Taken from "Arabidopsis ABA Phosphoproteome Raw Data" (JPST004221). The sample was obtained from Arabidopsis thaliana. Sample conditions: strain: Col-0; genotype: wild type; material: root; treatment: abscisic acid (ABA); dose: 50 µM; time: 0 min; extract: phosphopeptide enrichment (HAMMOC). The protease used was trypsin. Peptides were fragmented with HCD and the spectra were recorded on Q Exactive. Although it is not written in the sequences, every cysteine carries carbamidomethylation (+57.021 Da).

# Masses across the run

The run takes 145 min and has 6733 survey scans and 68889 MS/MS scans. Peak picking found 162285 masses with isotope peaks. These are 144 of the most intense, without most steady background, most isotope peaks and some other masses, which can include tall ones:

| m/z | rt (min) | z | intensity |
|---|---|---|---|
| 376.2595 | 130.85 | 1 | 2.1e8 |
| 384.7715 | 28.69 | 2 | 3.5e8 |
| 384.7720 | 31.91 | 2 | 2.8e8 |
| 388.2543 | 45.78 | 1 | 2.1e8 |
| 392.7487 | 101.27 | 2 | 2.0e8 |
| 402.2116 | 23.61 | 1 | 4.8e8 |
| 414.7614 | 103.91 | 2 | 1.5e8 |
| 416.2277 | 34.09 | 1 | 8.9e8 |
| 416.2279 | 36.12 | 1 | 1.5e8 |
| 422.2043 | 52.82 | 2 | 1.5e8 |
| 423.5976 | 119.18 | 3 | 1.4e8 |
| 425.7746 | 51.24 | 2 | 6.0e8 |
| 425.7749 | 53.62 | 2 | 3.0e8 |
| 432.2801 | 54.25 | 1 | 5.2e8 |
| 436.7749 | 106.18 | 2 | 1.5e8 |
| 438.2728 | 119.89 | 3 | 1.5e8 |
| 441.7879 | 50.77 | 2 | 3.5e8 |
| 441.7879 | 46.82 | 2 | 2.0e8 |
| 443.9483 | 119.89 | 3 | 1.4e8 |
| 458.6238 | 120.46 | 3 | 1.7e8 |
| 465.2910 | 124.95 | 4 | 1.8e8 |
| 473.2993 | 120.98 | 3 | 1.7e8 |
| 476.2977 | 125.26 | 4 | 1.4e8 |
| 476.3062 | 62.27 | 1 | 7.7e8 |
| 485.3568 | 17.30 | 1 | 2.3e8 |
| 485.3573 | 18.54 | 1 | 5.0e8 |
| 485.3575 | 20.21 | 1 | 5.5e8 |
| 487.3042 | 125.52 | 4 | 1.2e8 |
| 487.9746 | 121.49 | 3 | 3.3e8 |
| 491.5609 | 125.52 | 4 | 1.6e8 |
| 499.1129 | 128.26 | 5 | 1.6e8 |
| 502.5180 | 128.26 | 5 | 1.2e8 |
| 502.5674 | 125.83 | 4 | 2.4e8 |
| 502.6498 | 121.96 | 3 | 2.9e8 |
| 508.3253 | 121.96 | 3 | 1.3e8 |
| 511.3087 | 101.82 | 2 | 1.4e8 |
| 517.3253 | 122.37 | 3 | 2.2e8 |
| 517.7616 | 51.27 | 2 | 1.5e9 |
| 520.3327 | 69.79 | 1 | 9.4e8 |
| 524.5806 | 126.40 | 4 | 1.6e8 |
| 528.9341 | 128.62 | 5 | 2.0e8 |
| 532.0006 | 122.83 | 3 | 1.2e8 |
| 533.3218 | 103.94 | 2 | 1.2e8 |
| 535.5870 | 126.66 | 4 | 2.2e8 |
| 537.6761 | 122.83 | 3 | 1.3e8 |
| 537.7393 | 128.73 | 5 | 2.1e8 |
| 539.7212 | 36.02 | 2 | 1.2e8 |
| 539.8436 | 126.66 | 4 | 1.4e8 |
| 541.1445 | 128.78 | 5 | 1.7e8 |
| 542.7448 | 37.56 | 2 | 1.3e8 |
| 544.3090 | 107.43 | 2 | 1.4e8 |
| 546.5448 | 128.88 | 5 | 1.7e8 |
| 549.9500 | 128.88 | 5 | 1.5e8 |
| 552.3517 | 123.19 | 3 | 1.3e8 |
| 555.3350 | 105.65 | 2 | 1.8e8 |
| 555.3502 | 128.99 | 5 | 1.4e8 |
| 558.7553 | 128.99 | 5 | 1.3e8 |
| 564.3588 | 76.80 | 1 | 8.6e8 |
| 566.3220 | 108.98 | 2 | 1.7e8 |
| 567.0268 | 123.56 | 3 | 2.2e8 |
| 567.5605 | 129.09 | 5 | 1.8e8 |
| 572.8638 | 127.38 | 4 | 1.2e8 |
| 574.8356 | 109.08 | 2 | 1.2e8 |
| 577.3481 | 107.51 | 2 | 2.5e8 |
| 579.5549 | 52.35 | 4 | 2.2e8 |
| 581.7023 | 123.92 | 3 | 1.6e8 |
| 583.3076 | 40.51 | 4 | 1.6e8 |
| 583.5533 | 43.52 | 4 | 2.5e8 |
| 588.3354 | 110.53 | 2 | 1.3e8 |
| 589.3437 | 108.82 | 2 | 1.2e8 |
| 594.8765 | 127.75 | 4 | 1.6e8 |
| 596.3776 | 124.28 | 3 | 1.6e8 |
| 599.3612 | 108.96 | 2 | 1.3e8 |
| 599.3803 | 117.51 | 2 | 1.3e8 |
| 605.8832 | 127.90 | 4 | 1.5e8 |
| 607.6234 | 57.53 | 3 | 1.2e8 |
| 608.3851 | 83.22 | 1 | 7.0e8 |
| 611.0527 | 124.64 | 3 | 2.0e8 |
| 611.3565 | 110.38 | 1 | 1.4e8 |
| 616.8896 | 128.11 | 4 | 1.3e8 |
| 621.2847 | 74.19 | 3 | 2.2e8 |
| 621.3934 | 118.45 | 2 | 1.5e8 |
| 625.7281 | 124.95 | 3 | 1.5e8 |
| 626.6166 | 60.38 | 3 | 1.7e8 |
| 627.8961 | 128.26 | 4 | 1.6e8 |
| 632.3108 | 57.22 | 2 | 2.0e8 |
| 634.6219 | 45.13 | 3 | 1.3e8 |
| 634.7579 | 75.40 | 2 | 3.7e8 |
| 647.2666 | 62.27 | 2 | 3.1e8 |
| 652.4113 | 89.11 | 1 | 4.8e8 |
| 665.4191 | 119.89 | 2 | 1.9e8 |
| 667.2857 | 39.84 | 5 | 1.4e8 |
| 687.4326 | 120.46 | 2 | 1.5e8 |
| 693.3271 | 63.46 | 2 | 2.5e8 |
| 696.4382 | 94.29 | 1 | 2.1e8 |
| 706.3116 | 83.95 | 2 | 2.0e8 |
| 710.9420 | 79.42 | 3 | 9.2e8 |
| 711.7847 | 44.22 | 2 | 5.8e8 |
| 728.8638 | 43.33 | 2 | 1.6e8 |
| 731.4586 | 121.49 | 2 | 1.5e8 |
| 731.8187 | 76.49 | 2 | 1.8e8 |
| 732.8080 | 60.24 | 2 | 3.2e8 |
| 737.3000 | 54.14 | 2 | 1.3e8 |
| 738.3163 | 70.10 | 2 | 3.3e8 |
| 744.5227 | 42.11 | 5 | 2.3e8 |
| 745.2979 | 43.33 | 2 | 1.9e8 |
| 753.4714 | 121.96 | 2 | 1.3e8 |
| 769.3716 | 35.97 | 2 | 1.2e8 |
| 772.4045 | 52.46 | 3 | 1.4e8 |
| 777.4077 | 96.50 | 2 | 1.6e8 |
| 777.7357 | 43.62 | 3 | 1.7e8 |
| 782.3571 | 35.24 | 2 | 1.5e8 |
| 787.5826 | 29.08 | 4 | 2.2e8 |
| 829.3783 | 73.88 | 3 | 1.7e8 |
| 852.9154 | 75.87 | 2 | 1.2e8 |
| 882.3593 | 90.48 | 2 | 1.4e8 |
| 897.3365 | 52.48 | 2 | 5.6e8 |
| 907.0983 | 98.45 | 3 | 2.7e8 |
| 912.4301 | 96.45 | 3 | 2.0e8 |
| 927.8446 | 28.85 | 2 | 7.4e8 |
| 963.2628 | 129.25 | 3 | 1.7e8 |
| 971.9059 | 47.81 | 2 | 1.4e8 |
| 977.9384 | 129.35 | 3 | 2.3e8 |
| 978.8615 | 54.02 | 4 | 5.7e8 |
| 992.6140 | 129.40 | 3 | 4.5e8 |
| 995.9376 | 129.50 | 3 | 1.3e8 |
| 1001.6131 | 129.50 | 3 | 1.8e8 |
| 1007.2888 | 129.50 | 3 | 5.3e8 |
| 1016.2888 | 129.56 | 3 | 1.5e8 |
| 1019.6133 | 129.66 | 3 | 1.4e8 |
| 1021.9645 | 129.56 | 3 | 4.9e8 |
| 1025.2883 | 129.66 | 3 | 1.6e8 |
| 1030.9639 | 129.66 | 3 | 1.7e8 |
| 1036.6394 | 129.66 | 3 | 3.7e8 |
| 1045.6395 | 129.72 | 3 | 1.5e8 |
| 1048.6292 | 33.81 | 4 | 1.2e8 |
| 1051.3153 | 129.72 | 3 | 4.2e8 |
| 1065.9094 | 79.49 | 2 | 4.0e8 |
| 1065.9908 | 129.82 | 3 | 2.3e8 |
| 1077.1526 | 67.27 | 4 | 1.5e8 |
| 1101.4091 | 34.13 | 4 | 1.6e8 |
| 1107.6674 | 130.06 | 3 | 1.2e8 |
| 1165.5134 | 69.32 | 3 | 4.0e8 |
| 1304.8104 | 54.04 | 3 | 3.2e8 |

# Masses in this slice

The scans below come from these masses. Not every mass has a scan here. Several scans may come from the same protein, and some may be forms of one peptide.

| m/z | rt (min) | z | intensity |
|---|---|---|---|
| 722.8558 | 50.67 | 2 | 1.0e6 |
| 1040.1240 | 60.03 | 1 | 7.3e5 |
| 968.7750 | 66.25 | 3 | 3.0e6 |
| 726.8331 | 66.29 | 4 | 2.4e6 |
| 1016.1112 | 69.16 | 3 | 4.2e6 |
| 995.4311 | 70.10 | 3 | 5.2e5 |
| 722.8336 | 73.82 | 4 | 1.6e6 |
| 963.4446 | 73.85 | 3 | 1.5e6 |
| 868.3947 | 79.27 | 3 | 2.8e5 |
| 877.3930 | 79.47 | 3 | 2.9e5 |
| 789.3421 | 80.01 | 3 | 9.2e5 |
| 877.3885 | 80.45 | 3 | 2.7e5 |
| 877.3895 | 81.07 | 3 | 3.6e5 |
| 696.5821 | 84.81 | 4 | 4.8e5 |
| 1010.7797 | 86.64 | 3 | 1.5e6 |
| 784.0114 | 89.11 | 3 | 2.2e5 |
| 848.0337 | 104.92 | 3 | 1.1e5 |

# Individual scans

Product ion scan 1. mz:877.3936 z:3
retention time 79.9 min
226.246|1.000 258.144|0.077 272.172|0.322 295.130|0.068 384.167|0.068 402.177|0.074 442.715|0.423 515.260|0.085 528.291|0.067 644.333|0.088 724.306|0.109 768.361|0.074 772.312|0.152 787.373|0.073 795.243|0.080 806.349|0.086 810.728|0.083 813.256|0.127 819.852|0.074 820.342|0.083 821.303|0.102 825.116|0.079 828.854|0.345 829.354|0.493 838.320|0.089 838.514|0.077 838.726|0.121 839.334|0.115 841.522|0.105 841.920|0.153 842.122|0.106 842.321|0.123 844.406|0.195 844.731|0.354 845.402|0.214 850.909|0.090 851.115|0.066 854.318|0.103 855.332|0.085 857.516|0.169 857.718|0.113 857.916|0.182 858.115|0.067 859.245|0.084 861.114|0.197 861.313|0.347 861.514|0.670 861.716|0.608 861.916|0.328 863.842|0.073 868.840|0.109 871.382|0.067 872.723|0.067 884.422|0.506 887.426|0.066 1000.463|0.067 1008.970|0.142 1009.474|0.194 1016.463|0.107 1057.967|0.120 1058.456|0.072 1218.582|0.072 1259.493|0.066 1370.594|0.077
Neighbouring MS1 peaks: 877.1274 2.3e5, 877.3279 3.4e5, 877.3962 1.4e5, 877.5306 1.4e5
Match: WGISAPPENGAGPSVS(+79.97)SAPGSDQQPR picked at isotope +1, 35% or WGISAPPENGAGPS(+79.97)VSSAPGSDQQPR picked at isotope +1, 10% or WGISAPPENGAGPSVSS(+79.97)APGSDQQPR picked at isotope +1, 10%
Labelled peaks for the first candidate: internal-GIS (258.144), y2+ (272.172), y8++ (442.715), b5+ (515.260), y4+ (528.291), y7+ (787.373), parent-H3PO4+++ (844.406), parent-NH3+++ (871.382), y8+ (884.422), y21-H3PO4++ (1008.970), b10+ (1009.474), y21++ (1057.967)

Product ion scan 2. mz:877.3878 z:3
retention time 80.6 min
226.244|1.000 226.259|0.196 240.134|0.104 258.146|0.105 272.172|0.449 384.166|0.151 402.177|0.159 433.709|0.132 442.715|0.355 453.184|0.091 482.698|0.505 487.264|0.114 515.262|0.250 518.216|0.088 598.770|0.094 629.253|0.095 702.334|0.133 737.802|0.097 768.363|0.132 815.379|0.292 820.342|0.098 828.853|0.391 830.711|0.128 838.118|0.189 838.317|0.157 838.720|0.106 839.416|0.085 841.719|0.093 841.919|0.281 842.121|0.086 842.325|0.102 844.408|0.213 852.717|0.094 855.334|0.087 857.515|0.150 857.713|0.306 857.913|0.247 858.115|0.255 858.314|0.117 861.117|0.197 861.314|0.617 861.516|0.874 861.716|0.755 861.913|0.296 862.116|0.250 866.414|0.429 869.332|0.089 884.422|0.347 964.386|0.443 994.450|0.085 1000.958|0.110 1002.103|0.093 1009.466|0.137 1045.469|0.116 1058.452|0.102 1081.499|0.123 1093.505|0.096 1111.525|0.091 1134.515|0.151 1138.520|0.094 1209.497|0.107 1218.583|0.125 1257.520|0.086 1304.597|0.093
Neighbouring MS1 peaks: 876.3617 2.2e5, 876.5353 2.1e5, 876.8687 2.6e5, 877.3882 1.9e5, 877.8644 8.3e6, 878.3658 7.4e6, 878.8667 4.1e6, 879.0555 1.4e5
Match: WGISAPPEN(+0.98)GAGPSVSSAPGS(+79.97)DQQPR, 85%
Labelled peaks: internal-GIS-H2O (240.134), internal-GIS (258.146), y2+ (272.172), y8-H3PO4++ (433.709), y8++ (482.698), a5+ (487.264), b5+ (515.262), y9++ (518.216), y8-H3PO4+ (866.414), y8+ (964.386), y21-H3PO4++ (1009.466), y21++ (1058.452), b11+ (1081.499), y11-H3PO4+ (1111.525), b12+ (1138.520), y11+ (1209.497), b14-H2O+ (1304.597)

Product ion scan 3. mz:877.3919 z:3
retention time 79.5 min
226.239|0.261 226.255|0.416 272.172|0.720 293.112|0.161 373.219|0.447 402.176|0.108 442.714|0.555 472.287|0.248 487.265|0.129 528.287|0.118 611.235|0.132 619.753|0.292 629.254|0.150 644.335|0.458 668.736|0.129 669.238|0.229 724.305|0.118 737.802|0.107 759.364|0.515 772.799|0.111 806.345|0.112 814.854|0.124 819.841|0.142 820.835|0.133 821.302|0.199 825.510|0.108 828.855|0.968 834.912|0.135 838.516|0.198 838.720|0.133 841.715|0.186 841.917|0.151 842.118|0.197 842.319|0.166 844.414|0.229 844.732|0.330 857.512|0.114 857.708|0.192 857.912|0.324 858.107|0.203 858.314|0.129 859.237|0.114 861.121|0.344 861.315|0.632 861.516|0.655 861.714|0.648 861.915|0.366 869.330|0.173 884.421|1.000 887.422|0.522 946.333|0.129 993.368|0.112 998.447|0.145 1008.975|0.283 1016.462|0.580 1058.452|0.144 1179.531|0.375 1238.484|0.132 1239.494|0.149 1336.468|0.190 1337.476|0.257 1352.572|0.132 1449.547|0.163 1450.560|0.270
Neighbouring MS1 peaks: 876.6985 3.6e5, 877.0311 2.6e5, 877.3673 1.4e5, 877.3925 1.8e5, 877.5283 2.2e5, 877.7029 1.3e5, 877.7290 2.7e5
Match: WGISAPPEN(+0.98)GAGPSVS(+79.97)SAPGSDQQPR, 40% or WGISAPPENGAGPSVS(+79.97)SAPGSDQQPR picked at isotope +1, 10%
Labelled peaks for the first candidate: y2+ (272.172), y8++ (442.714), y4+ (528.287), parent-H3PO4+++ (844.732), y8+ (884.421), y21++ (1058.452)

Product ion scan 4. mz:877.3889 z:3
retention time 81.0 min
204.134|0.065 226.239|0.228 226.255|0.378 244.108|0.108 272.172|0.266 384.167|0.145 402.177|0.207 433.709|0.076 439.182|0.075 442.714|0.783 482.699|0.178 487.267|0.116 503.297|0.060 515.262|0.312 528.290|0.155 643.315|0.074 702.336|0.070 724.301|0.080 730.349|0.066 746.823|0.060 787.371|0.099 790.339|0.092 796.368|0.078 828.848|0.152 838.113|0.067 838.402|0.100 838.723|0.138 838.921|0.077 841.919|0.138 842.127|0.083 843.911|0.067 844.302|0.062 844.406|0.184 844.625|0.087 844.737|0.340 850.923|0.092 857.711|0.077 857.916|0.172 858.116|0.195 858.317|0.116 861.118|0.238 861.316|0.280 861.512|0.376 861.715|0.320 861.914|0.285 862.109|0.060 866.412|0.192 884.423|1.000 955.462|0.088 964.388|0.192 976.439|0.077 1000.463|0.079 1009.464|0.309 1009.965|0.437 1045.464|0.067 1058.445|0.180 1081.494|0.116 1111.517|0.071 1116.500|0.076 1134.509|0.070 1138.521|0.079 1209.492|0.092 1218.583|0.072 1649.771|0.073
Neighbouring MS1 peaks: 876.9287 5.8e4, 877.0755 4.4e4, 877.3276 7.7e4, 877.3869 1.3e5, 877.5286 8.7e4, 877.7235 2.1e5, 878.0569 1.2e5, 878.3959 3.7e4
Same precursor as scan 2 and at about the same time. A modification may sit on another residue here, which would move the fragments between the two sites. Recurring here: scan 2's b5+, b11+, b12+, y2+, y11+ and y21++.
Match: WGISAPPEN(+0.98)GAGPSVS(+79.97)SAPGSDQQPR, 90%
Labelled peaks: b2+ (244.108), y2+ (272.172), y8-H2O++ (433.709), internal-PPEN(+0.98) (439.182), y8++ (442.714), a5+ (487.267), b5+ (515.262), y4+ (528.290), y5+ (643.315), y6+ (730.349), y14++ (746.823), y7+ (787.371), b8+ (838.402), parent-H3PO4+++ (844.737), y8-H2O+ (866.412), y8+ (884.423), y9+ (955.462), y21-H3PO4++ (1009.464), y21-H3PO4++ M+1 (1009.965), y21++ (1058.445), b11+ (1081.494), y11-H3PO4+ (1111.517), b12+ (1138.521), y11+ (1209.492)

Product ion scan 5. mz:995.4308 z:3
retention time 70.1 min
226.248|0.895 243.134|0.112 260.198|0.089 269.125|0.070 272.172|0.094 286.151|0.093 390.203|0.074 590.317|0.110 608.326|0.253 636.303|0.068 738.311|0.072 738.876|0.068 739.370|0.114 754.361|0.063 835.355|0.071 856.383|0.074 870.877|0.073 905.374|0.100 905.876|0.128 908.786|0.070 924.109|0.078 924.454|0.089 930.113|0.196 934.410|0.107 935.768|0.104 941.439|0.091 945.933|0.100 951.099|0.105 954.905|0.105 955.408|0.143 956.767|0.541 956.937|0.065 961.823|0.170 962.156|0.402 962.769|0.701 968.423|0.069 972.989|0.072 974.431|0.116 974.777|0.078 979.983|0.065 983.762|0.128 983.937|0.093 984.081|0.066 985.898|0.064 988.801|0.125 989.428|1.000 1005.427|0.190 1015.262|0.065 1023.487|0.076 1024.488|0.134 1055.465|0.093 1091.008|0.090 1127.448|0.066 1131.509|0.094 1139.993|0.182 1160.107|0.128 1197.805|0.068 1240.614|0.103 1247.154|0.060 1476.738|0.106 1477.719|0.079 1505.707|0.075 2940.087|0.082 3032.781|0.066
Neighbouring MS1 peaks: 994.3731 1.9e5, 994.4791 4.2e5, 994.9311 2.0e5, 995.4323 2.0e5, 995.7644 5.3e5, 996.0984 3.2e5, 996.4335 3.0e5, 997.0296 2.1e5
Match: ERPRS(+79.97)PPTNSLS(+79.97)M(+15.99)DYQTADSESVLK, 40% or ERPRS(+79.97)PPTNS(+79.97)LSM(+15.99)DYQTADSESVLK, 40% or ERPRS(+79.97)PPT(+79.97)NSLSM(+15.99)DYQTADSESVLK, 5%
Labelled peaks for the first candidate: y2+ (260.198), b2-NH3+ (269.125), b2+ (286.151), b5-H3PO4+ (608.326), b15-H3PO4++ (905.374), b15-H3PO4++ M+1 (905.876), parent-H3PO4+++ (962.769), parent-H2O+++ (989.428), b18-H3PO4++ (1055.465), y20-H3PO4++ (1091.008), y20++ (1139.993), y11+ (1240.614)

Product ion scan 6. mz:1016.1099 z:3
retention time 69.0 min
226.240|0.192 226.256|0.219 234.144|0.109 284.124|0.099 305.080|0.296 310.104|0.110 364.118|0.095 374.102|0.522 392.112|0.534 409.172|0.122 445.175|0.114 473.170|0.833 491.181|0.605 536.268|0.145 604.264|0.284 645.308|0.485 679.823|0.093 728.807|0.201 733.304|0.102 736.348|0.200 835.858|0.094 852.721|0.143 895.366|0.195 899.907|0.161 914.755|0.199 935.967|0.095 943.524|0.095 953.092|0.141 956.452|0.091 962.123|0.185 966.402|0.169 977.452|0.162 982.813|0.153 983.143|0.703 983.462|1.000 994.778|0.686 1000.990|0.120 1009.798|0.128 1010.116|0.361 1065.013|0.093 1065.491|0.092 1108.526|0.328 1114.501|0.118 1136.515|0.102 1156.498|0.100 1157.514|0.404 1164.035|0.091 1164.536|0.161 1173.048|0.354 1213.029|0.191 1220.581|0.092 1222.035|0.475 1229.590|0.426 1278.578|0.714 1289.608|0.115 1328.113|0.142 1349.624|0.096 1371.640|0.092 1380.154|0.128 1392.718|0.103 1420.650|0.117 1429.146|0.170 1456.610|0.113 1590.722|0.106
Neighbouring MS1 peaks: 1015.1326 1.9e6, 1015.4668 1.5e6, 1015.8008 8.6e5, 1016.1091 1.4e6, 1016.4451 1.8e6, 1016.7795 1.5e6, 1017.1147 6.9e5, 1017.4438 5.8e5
Match: (+42.01)-M(+15.99)DSVIESEEGLKVDS(+79.97)PNRADAETSNSK, 99%
Labelled peaks: y2+ (234.144), b2+ (305.080), a3+ (364.118), b3-H2O+ (374.102), b3+ (392.112), b4-H2O+ (473.170), b4+ (491.181), y5+ (536.268), b5+ (604.264), y12++ (645.308), y13++ (728.807), b6+ (733.304), y7+ (736.348), y15++ (835.858), y16++ (899.907), y25+++ (914.755), y18-H3PO4++ (935.967), y26+++ (953.092), y17++ (956.452), parent-H3PO4+++ (983.462), parent-CH4SO+++ (994.778), parent-H2O+++ (1010.116), y20-H3PO4++ (1065.013), y21-H3PO4++ (1108.526), y21++ (1157.514), y22-H3PO4++ (1173.048), y22-H2O++ (1213.029), y22++ (1222.035), y23-H3PO4++ (1229.590), y23++ (1278.578), y12+ (1289.608), y24++ (1328.113), y25++ (1371.640), y26-H3PO4++ (1380.154), y26++ (1429.146), y13+ (1456.610), b14+ (1590.722)

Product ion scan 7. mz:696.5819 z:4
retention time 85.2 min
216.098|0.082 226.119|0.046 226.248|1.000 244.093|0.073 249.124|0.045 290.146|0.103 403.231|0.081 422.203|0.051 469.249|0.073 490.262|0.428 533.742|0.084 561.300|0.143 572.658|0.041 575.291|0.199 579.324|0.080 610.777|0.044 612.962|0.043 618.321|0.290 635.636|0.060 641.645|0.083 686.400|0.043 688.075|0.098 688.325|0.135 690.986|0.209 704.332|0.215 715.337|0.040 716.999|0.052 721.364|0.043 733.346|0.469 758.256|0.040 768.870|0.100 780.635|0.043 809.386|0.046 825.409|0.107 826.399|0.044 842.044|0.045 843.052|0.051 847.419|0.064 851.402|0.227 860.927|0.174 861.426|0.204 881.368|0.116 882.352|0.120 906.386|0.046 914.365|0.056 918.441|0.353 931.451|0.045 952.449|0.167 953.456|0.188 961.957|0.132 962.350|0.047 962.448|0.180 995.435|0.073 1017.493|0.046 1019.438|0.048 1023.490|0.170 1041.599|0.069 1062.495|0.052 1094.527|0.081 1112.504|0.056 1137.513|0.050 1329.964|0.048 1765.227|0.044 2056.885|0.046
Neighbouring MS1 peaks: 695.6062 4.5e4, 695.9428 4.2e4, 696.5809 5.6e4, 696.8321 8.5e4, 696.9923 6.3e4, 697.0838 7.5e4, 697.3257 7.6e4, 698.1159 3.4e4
Match: not identified

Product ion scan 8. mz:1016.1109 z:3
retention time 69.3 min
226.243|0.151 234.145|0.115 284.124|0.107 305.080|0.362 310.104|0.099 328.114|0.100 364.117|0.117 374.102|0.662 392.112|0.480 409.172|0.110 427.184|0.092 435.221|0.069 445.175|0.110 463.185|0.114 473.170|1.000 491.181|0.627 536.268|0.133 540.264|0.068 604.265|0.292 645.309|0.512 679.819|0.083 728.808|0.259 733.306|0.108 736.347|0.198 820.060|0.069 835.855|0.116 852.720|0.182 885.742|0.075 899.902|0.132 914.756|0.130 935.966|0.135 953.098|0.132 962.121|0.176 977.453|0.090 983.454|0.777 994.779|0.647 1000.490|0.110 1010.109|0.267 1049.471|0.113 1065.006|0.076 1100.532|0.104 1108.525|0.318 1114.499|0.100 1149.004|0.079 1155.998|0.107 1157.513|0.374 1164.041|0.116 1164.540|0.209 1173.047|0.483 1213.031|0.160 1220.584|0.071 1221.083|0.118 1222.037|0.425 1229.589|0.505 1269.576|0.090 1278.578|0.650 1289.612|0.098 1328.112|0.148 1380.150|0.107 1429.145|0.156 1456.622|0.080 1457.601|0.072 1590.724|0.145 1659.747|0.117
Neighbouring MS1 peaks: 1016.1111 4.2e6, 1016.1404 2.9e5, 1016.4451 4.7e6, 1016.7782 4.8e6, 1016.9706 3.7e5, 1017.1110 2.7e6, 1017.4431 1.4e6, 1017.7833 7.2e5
Same precursor as scan 6 and at about the same time. The peaks in common include scan 6's y16++, y21++, y22++, y23++, y24++, y25+++, y26++ and y26+++.
Match: (+42.01)-M(+15.99)DSVIESEEGLKVDS(+79.97)PNRADAETSNSK, 99%
Labelled peaks: y2+ (234.145), b2+ (305.080), b3-CH4SO+ (328.114), a3+ (364.117), b3-H2O+ (374.102), b3+ (392.112), b4-CH4SO+ (427.184), y4+ (435.221), a4+ (463.185), b4-H2O+ (473.170), b4+ (491.181), y5+ (536.268), b5-CH4SO+ (540.264), b5+ (604.265), y12++ (645.309), y13++ (728.808), b6+ (733.306), y7+ (736.347), y15++ (835.855), y24+++ (885.742), y16++ (899.902), y25+++ (914.756), y18-H3PO4++ (935.966), y26+++ (953.098), parent-H3PO4+++ (983.454), parent-CH4SO+++ (994.779), y19-H3PO4++ (1000.490), parent-H2O+++ (1010.109), y19++ (1049.471), y20-H3PO4++ (1065.006), y21-H3PO4++ (1108.525), y21-NH3++ (1149.004), b20++ (1155.998), y21++ (1157.513), y22-H3PO4++ (1173.047), y22-H2O++ (1213.031), y22++ (1222.037), y23-H3PO4++ (1229.589), y23-H2O++ (1269.576), y23++ (1278.578), y12+ (1289.612), y24++ (1328.112), y26-H3PO4++ (1380.150), y26++ (1429.145), b14+ (1590.724), b15-H3PO4+ (1659.747)

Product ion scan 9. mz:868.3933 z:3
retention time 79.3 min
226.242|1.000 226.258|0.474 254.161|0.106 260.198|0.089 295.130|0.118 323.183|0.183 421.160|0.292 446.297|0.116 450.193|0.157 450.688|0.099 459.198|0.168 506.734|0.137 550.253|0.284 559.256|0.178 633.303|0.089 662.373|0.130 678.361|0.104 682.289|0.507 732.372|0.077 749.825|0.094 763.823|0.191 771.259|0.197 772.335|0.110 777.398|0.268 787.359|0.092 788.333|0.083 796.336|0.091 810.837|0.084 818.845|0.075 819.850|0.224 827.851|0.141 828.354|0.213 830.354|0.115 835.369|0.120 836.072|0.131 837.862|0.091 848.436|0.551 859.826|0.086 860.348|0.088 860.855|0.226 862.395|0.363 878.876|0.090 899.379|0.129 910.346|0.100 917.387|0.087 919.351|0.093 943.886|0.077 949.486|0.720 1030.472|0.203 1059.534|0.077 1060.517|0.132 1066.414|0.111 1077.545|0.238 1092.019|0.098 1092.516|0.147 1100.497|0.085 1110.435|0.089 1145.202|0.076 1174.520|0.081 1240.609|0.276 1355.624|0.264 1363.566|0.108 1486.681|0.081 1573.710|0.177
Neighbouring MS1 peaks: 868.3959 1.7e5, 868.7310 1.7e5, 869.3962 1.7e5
Match: PRS(+79.97)PPTNSLSMDYQTADSESVLK, 98%
Labelled peaks: b2+ (254.161), y2+ (260.198), b3-H3PO4+ (323.183), b3+ (421.160), y4+ (446.297), b8-H2O++ (450.193), b8-NH3++ (450.688), b8++ (459.198), b9-H2O++ (506.734), b10-H2O++ (550.253), b10++ (559.256), b12-H3PO4++ (633.303), y6+ (662.373), b12++ (682.289), b7-H3PO4+ (732.372), b13++ (763.823), y7+ (777.398), y14++ (787.359), b14-H2O++ (818.845), b14++ (827.851), b14++ M+1 (828.354), b7+ (830.354), y8+ (848.436), parent-H2O+++ (862.395), b8-H2O+ (899.379), b8+ (917.387), y9+ (949.486), b9+ (1030.472), y10-H2O+ (1059.534), y10-NH3+ (1060.517), y10+ (1077.545), y20++ (1092.019), y20++ M+1 (1092.516), y11+ (1240.609), y12+ (1355.624), b12+ (1363.566), y13+ (1486.681), y14+ (1573.710)

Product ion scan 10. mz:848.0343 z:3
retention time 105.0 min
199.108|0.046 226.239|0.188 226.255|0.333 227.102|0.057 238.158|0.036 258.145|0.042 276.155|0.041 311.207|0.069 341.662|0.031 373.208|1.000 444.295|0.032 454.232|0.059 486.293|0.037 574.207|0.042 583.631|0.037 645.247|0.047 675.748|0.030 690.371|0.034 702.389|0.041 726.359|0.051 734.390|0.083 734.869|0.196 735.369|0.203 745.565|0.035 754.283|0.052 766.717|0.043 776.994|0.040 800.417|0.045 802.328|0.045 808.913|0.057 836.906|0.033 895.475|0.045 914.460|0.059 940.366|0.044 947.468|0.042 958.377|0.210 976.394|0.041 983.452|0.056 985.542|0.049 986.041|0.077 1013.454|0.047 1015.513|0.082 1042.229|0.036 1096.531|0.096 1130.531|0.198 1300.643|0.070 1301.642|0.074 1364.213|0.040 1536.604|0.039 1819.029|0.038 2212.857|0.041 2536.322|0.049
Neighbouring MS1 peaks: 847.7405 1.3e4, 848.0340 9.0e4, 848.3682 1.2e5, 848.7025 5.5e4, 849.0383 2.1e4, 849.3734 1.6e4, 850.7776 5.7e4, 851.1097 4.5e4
Match: S(+79.97)SSFSM(+15.99)FGFPAGIDTNNEAIPEK, 30% or SSSFS(+79.97)M(+15.99)FGFPAGIDTNNEAIPEK, 25% or SSS(+79.97)FSM(+15.99)FGFPAGIDTNNEAIPEK, 15% or SS(+79.97)SFSM(+15.99)FGFPAGIDTNNEAIPEK, 15%
Labelled peaks for the first candidate: internal-PE-CO (199.108), internal-PE (227.102), y2-H2O+ (258.145), y2+ (276.155), y3+ (373.208), internal-PAGID (454.232), y4+ (486.293), y14-NH3++ (726.359), y14++ (734.869), y14++ M+1 (735.369), y7+ (800.417), y16++ (836.906), y8+ (914.460), b9-H3PO4+ (976.394), y9+ (1015.513), y10+ (1130.531), y12+ (1300.643), y12+ M+1 (1301.642)

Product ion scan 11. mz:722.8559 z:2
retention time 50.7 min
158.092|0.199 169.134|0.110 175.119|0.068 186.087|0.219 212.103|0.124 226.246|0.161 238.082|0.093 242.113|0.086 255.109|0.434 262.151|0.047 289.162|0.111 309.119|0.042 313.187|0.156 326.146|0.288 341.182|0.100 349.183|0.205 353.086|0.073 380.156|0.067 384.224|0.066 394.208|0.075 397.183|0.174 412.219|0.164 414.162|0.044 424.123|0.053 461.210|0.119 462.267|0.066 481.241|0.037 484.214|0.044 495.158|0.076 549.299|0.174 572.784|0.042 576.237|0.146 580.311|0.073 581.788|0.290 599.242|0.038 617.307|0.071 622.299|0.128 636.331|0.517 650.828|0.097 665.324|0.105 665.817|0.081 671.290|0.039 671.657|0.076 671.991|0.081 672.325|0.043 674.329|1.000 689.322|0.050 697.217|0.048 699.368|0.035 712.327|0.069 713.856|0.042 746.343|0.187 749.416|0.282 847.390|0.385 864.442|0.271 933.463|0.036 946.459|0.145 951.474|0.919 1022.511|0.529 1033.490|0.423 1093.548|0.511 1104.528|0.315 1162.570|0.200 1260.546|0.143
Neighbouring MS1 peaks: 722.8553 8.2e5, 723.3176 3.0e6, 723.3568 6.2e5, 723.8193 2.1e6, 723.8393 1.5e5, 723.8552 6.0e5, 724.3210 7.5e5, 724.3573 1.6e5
Match: SGPVASVTGLN(+0.98)GDNR, 99%
Labelled peaks: y1-NH3+ (158.092), y1+ (175.119), b3+ (242.113), y2+ (289.162), a4+ (313.187), b4+ (341.182), a5+ (384.224), b5-H2O+ (394.208), b5+ (412.219), y4+ (461.210), b6-H2O+ (481.241), y5+ (576.237), b7-H2O+ (580.311), y13++ (650.828), y6+ (689.322), b8+ (699.368), parent-H2O++ (713.856), y7+ (746.343), y8+ (847.390), y9+ (946.459), y10+ (1033.490), y11+ (1104.528)

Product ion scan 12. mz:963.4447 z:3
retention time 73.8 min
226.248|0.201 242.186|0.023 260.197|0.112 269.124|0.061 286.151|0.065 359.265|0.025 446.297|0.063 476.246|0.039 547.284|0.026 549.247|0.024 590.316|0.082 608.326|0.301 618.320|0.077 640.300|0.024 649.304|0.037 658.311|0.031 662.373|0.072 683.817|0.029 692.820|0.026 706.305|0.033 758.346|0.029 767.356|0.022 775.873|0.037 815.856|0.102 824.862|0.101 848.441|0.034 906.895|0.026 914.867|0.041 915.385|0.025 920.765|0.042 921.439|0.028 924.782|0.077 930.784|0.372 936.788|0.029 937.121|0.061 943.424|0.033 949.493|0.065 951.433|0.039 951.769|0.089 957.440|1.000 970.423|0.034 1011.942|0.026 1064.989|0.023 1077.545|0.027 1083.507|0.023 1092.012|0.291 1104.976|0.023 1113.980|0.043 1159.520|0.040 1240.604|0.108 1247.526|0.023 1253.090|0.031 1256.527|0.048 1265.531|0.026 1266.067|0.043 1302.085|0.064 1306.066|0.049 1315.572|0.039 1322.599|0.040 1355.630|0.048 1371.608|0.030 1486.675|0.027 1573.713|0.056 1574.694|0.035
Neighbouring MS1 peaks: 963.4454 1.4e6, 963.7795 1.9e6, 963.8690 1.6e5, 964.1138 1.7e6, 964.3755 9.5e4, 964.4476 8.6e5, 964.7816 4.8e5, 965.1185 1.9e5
Compared with scan 9, the neutral mass is about 285.15 Da heavier. Recurring here: that scan's y8+, y9+, y10+, y11+, y12+, y13+, y14+ and y20++. Shifted by that mass, divided by the ion's charge: that scan's b3+ to 706.305 (b5+ here), b12++ to 824.862 (b14++ here), b14++ to 970.423 (b16++ here).
Match: ERPRS(+79.97)PPTNSLSMDYQTADSESVLK, 98%
Labelled peaks: y2-H2O+ (242.186), y2+ (260.197), b2-NH3+ (269.124), b2+ (286.151), y3+ (359.265), y4+ (446.297), b9-H2O++ (549.247), b5-H3PO4+ (608.326), b11-H2O++ (649.304), b11++ (658.311), y6+ (662.373), b12-H2O++ (692.820), b5+ (706.305), b13-H2O++ (758.346), b13++ (767.356), b14-H3PO4++ (775.873), b14-H2O++ (815.856), b14++ (824.862), y8+ (848.441), b16-H3PO4++ (921.439), parent-H3PO4+++ (930.784), y9+ (949.493), parent-H2O+++ (957.440), b16++ (970.423), b17-H2O++ (1011.942), b19-H3PO4++ (1064.989), y10+ (1077.545), y20-NH3++ (1083.507), y20++ (1092.012), b19-H2O++ (1104.976), b19++ (1113.980), y11+ (1240.604), y23-H3PO4++ (1253.090), b22-H2O++ (1256.527), b22++ (1265.531), b23-H3PO4++ (1266.067), y23++ (1302.085), b23-H2O++ (1306.066), y12+ (1355.630), b24++ (1371.608), y13+ (1486.675), y14+ (1573.713)

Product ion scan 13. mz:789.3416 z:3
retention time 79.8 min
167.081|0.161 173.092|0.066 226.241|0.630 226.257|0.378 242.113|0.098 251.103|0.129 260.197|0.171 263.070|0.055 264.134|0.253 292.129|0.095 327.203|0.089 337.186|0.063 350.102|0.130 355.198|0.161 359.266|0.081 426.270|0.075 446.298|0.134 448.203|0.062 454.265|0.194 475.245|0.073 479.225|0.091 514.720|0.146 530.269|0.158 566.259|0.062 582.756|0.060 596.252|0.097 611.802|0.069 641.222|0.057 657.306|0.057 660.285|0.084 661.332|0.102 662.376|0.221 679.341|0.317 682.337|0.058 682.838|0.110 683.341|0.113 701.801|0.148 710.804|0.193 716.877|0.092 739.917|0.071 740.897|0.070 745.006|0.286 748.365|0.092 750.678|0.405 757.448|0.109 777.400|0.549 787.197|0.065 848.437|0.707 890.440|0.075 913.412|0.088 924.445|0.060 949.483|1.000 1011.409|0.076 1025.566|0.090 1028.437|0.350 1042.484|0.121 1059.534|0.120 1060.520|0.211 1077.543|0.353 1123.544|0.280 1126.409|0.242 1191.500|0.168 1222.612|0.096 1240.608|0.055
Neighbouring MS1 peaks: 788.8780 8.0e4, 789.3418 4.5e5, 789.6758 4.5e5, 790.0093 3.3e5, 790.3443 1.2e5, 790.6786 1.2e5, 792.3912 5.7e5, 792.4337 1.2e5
Compared with scan 9, the neutral mass is about 237.16 Da lighter. Shared peaks include scan 9's y2+, y4+, y6+, y7+, y8+, y9+, y10+ and y11+. Moved by the same mass: scan 9's b12+ to 1126.409 (b10+ here).
Match: S(+79.97)PPTNSLSM(+15.99)DYQTADSESVLK, 95%
Labelled peaks: b2-H3PO4+ (167.081), internal-TA (173.092), y2+ (260.197), internal-M(+15.99)D (263.070), b3-H3PO4+ (264.134), internal-YQ (292.129), internal-SM(+15.99)D (350.102), y3+ (359.266), y4+ (446.298), y9++ (475.245), b5-H3PO4+ (479.225), y10-H2O++ (530.269), b6-H3PO4+ (566.259), y11-H2O++ (611.802), y6+ (662.376), b7-H3PO4+ (679.341), y7+ (777.400), y8+ (848.437), b9-H3PO4+ (913.412), y9+ (949.483), b10-H3PO4+ (1028.437), y19-H2O++ (1042.484), y10-H2O+ (1059.534), y10-NH3+ (1060.520), y10+ (1077.543), b10+ (1126.409), b11-H3PO4+ (1191.500), y11+ (1240.608)

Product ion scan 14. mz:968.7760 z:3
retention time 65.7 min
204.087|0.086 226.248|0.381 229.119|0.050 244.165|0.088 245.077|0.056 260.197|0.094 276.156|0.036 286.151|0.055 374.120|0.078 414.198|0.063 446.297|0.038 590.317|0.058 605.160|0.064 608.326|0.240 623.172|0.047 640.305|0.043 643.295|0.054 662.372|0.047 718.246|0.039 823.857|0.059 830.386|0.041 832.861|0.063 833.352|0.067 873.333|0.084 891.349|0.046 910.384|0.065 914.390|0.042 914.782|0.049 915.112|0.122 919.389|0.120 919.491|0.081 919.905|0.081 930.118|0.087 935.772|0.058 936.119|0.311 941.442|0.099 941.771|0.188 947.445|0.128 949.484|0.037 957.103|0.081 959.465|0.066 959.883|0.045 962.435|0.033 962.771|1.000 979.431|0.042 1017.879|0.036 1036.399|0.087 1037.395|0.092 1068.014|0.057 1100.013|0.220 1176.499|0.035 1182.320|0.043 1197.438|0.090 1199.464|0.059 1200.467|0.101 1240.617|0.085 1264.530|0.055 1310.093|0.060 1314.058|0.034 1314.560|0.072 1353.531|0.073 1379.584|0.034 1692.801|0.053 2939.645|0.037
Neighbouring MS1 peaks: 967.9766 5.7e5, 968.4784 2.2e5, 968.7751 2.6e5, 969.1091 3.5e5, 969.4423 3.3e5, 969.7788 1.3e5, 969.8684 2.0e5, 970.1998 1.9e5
Against scan 12, this peptide measures about 15.99 Da heavier. Shared peaks include that scan's b2+, y2+, y4+, y6+, y9+ and y11+. Shifted by that mass, divided by the ion's charge: scan 12's b14++ to 832.861, y20++ to 1100.013, y23++ to 1310.093.
Match: ERPRS(+79.97)PPTNSLSM(+15.99)DYQTADSESVLK, 85%
Labelled peaks: y2+ (260.197), b2+ (286.151), y4+ (446.297), b5-H3PO4+ (608.326), y6+ (662.372), b14-H2O++ (823.857), b14++ (832.861), b15++ (914.390), parent-H3PO4+++ (936.119), parent-CH4SO+++ (947.445), y9+ (949.484), parent-H2O+++ (962.771), y20-CH4SO++ (1068.014), y20++ (1100.013), y11+ (1240.617), b22-H2O++ (1264.530), y23++ (1310.093), b23-H2O++ (1314.058), b23-NH3++ (1314.560)

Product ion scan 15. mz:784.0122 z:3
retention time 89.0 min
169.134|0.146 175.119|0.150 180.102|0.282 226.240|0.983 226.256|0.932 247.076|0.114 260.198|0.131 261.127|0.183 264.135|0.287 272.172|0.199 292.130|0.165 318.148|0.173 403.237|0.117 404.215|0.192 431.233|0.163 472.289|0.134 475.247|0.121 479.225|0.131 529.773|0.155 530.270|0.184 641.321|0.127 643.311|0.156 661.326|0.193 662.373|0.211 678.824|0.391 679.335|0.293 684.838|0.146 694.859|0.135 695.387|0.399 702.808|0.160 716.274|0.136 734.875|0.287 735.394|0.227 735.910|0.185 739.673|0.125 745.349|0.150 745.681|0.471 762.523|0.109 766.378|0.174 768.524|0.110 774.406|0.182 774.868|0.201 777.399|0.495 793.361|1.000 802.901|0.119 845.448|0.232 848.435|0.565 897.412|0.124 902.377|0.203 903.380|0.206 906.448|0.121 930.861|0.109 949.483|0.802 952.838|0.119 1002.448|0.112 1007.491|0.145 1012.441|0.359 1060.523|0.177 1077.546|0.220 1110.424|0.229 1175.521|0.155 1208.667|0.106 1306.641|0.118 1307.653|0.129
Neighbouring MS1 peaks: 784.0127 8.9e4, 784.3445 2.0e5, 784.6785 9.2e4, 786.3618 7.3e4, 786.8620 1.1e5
Relative to scan 13, the neutral mass is about 15.99 Da lighter. The peaks in common include that scan's y2+, y6+, y7+, y8+, y9+, y9++ and y10+. Shifted by that mass: scan 13's b10+ to 1110.424.
Match: S(+79.97)PPTNSLSMDYQTADSESVLK, 90%
Labelled peaks: y2+ (260.198), b3-H3PO4+ (264.135), y9++ (475.247), b5-H3PO4+ (479.225), y10-H2O++ (530.270), y6+ (662.373), b7-H3PO4+ (679.335), b8-H3PO4+ (766.378), y7+ (777.399), y8+ (848.435), b9-H3PO4+ (897.412), y9+ (949.483), b10-H3PO4+ (1012.441), y10-NH3+ (1060.523), y10+ (1077.546), b10+ (1110.424), parent++ (1175.521)

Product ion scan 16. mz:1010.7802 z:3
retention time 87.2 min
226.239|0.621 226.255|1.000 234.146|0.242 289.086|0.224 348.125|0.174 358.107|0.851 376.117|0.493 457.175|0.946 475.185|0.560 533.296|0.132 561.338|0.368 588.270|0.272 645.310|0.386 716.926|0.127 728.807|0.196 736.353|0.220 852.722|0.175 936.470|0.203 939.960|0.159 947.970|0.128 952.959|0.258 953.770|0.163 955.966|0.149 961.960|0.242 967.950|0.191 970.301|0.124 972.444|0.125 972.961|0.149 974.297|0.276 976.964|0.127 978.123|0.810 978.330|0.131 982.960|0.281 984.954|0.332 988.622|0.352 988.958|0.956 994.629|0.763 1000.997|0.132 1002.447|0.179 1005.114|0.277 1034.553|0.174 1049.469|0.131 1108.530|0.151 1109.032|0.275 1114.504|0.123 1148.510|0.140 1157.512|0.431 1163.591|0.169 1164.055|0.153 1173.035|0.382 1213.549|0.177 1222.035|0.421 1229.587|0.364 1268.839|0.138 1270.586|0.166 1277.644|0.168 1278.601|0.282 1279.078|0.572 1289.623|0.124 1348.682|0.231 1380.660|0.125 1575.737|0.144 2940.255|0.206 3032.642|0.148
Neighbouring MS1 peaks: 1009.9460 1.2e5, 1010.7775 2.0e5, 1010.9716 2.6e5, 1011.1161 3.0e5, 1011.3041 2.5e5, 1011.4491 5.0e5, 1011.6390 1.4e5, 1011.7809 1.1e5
Relative to scan 6, this peptide measures about 15.99 Da lighter. Recurring here: that scan's y2+, y7+, y12+, y12++, y13++, y21++ and y22++. Shifted by that mass: that scan's b2+ to 289.086, b3+ to 376.117, b4+ to 475.185, b5+ to 588.270.
Match: (+42.01)-MDSVIESEEGLKVDS(+79.97)PNRADAETSNSK, 90%
Labelled peaks: y2+ (234.146), b2+ (289.086), a3+ (348.125), b3-H2O+ (358.107), b3+ (376.117), b4-H2O+ (457.175), b4+ (475.185), b5+ (588.270), y12++ (645.310), y13++ (728.807), y7+ (736.353), parent-H3PO4+++ (978.123), y18++ (984.954), parent-NH3+++ (1005.114), y19++ (1049.469), y21-H3PO4++ (1108.530), y21-H3PO4++ M+1 (1109.032), y21-H2O++ (1148.510), y21++ (1157.512), y22-H3PO4++ (1173.035), y22++ (1222.035), y23-H3PO4++ (1229.587), y12+ (1289.623)

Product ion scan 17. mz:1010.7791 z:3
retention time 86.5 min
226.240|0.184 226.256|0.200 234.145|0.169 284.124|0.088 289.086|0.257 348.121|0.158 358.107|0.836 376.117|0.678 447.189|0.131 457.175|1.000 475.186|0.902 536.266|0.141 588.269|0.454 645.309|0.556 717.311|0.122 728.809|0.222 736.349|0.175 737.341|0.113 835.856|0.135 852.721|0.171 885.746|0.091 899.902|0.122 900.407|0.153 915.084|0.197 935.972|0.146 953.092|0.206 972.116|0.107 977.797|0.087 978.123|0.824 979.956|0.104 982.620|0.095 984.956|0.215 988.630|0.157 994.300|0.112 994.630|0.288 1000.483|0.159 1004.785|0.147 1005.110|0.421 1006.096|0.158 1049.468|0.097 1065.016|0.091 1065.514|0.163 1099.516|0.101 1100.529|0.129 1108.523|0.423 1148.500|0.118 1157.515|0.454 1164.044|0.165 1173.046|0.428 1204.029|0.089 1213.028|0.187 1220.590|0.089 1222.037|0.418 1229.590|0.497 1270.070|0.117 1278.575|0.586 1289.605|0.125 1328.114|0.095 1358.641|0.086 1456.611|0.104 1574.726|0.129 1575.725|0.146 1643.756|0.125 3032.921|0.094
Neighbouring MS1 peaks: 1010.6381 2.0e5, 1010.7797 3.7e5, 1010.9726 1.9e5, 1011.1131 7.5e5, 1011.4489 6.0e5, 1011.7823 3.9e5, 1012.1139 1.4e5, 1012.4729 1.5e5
Same precursor as scan 16. The peaks in common include that scan's y7+, y12+, y12++, y13++, y18++, y19++, y21++ and y22++.
Match: (+42.01)-MDSVIESEEGLKVDS(+79.97)PNRADAETSNSK, 99%
Labelled peaks: y2+ (234.145), b2+ (289.086), a3+ (348.121), b3-H2O+ (358.107), b3+ (376.117), a4+ (447.189), b4-H2O+ (457.175), b4+ (475.186), y5+ (536.266), b5+ (588.269), y12++ (645.309), b6+ (717.311), y13++ (728.809), y7+ (736.349), y15++ (835.856), y24+++ (885.746), y16++ (899.902), y16++ M+1 (900.407), y18-H3PO4++ (935.972), y26+++ (953.092), parent-H3PO4+++ (978.123), y18++ (984.956), y19-H3PO4++ (1000.483), parent-H2O+++ (1004.785), parent-NH3+++ (1005.110), y19++ (1049.468), y20-H3PO4++ (1065.016), y20-H3PO4++ M+1 (1065.514), y21-H3PO4++ (1108.523), y21-H2O++ (1148.500), y21++ (1157.515), y22-H3PO4++ (1173.046), y22-H2O++ (1213.028), y22++ (1222.037), y23-H3PO4++ (1229.590), y23-NH3++ (1270.070), y23++ (1278.575), y12+ (1289.605), y24++ (1328.114), y13-H3PO4+ (1358.641), y13+ (1456.611), b14+ (1574.726), b14+ M+1 (1575.725), b15-H3PO4+ (1643.756)

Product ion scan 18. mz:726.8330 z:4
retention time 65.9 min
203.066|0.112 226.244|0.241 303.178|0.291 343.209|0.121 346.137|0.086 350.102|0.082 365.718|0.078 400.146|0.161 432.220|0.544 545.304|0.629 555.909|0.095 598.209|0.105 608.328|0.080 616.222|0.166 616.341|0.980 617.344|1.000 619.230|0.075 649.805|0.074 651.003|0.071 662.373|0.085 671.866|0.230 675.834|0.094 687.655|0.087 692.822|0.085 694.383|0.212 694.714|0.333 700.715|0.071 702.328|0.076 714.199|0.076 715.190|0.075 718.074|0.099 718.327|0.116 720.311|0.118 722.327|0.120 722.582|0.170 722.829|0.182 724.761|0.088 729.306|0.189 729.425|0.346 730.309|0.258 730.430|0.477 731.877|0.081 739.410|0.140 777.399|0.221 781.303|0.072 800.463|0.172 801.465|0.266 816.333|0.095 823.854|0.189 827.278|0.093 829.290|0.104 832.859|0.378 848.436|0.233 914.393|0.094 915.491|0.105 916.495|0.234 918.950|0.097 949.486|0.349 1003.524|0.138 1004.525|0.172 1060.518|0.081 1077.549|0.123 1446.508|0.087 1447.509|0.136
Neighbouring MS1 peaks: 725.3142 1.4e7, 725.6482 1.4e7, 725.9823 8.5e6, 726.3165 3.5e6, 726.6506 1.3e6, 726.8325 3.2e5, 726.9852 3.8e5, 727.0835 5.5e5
Same neutral mass as scan 14, in a different charge state and at about the same time. Recurring here: that scan's b14++, b15++, y6+ and y9+.
Match: ERPRS(+79.97)PPTNSLSM(+15.99)DYQTADSESVLK, 65% or ERPRSPPTNS(+79.97)LSM(+15.99)DYQTADSESVLK, 10% or ERPRSPPTNSLS(+79.97)M(+15.99)DYQTADSESVLK, 10%
Labelled peaks for the first candidate: b5-H3PO4+ (608.328), b11-NH3++ (649.805), y6+ (662.373), b12-H2O++ (692.822), parent-H2O++++ (722.327), parent-NH3++++ (722.582), parent-NH3++++ M+1 (722.829), y7+ (777.399), b14-H2O++ (823.854), b14++ (832.859), y8+ (848.436), b15++ (914.393), y9+ (949.486), y10-NH3+ (1060.518), y10+ (1077.549)

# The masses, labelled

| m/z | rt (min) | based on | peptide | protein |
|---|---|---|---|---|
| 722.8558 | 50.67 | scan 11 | SGPVASVTGLN(+0.98)GDNR | TPR4 |
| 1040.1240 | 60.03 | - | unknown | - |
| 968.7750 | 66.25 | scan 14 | ERPRS(+79.97)PPTNSLSM(+15.99)DYQTADSESVLK | TPR4 |
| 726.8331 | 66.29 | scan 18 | ERPRS(+79.97)PPTNSLSM(+15.99)DYQTADSESVLK (site uncertain) | TPR4 |
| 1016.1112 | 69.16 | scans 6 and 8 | (+42.01)-M(+15.99)DSVIESEEGLKVDS(+79.97)PNRADAETSNSK | ABCB21 |
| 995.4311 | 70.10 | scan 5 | ERPRS(+79.97)PPTNSLS(+79.97)M(+15.99)DYQTADSESVLK (site uncertain) | TPR4 |
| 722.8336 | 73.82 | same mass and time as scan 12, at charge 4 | ERPRS(+79.97)PPTNSLSMDYQTADSESVLK | TPR4 |
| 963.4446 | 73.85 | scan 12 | ERPRS(+79.97)PPTNSLSMDYQTADSESVLK | TPR4 |
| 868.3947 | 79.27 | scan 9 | PRS(+79.97)PPTNSLSMDYQTADSESVLK | TPR4 |
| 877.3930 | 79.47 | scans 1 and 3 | WGISAPPEN(+0.98)GAGPSVS(+79.97)SAPGSDQQPR (only a guess) | TPR4, if the peptide is right |
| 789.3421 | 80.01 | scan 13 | S(+79.97)PPTNSLSM(+15.99)DYQTADSESVLK | TPR4 |
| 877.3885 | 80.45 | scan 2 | WGISAPPEN(+0.98)GAGPSVSSAPGS(+79.97)DQQPR | TPR4 |
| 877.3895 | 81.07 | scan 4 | WGISAPPEN(+0.98)GAGPSVS(+79.97)SAPGSDQQPR | TPR4 |
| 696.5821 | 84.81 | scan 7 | unknown | - |
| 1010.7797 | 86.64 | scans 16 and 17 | (+42.01)-MDSVIESEEGLKVDS(+79.97)PNRADAETSNSK | ABCB21 |
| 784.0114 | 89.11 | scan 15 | S(+79.97)PPTNSLSMDYQTADSESVLK | TPR4 |
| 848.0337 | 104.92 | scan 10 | S(+79.97)SSFSM(+15.99)FGFPAGIDTNNEAIPEK (site uncertain) | ABCB21 |

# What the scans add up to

- Scans 2, 4, 5, 9, 11, 12, 13, 14, 15 and 18: 5 peptides of Topless-related protein 4 (TPR4, Q27GK7). These scans cover residues 284-308, 723-737 and 1110-1135 of its 1135 residues. Scans 1 and 3 may belong here too.
- Scans 6, 8, 10, 16 and 17: 2 peptides of ABC transporter B family member 21 (ABCB21, Q9M1Q9). These scans cover residues 1-27 and 679-701 of its 1296 residues.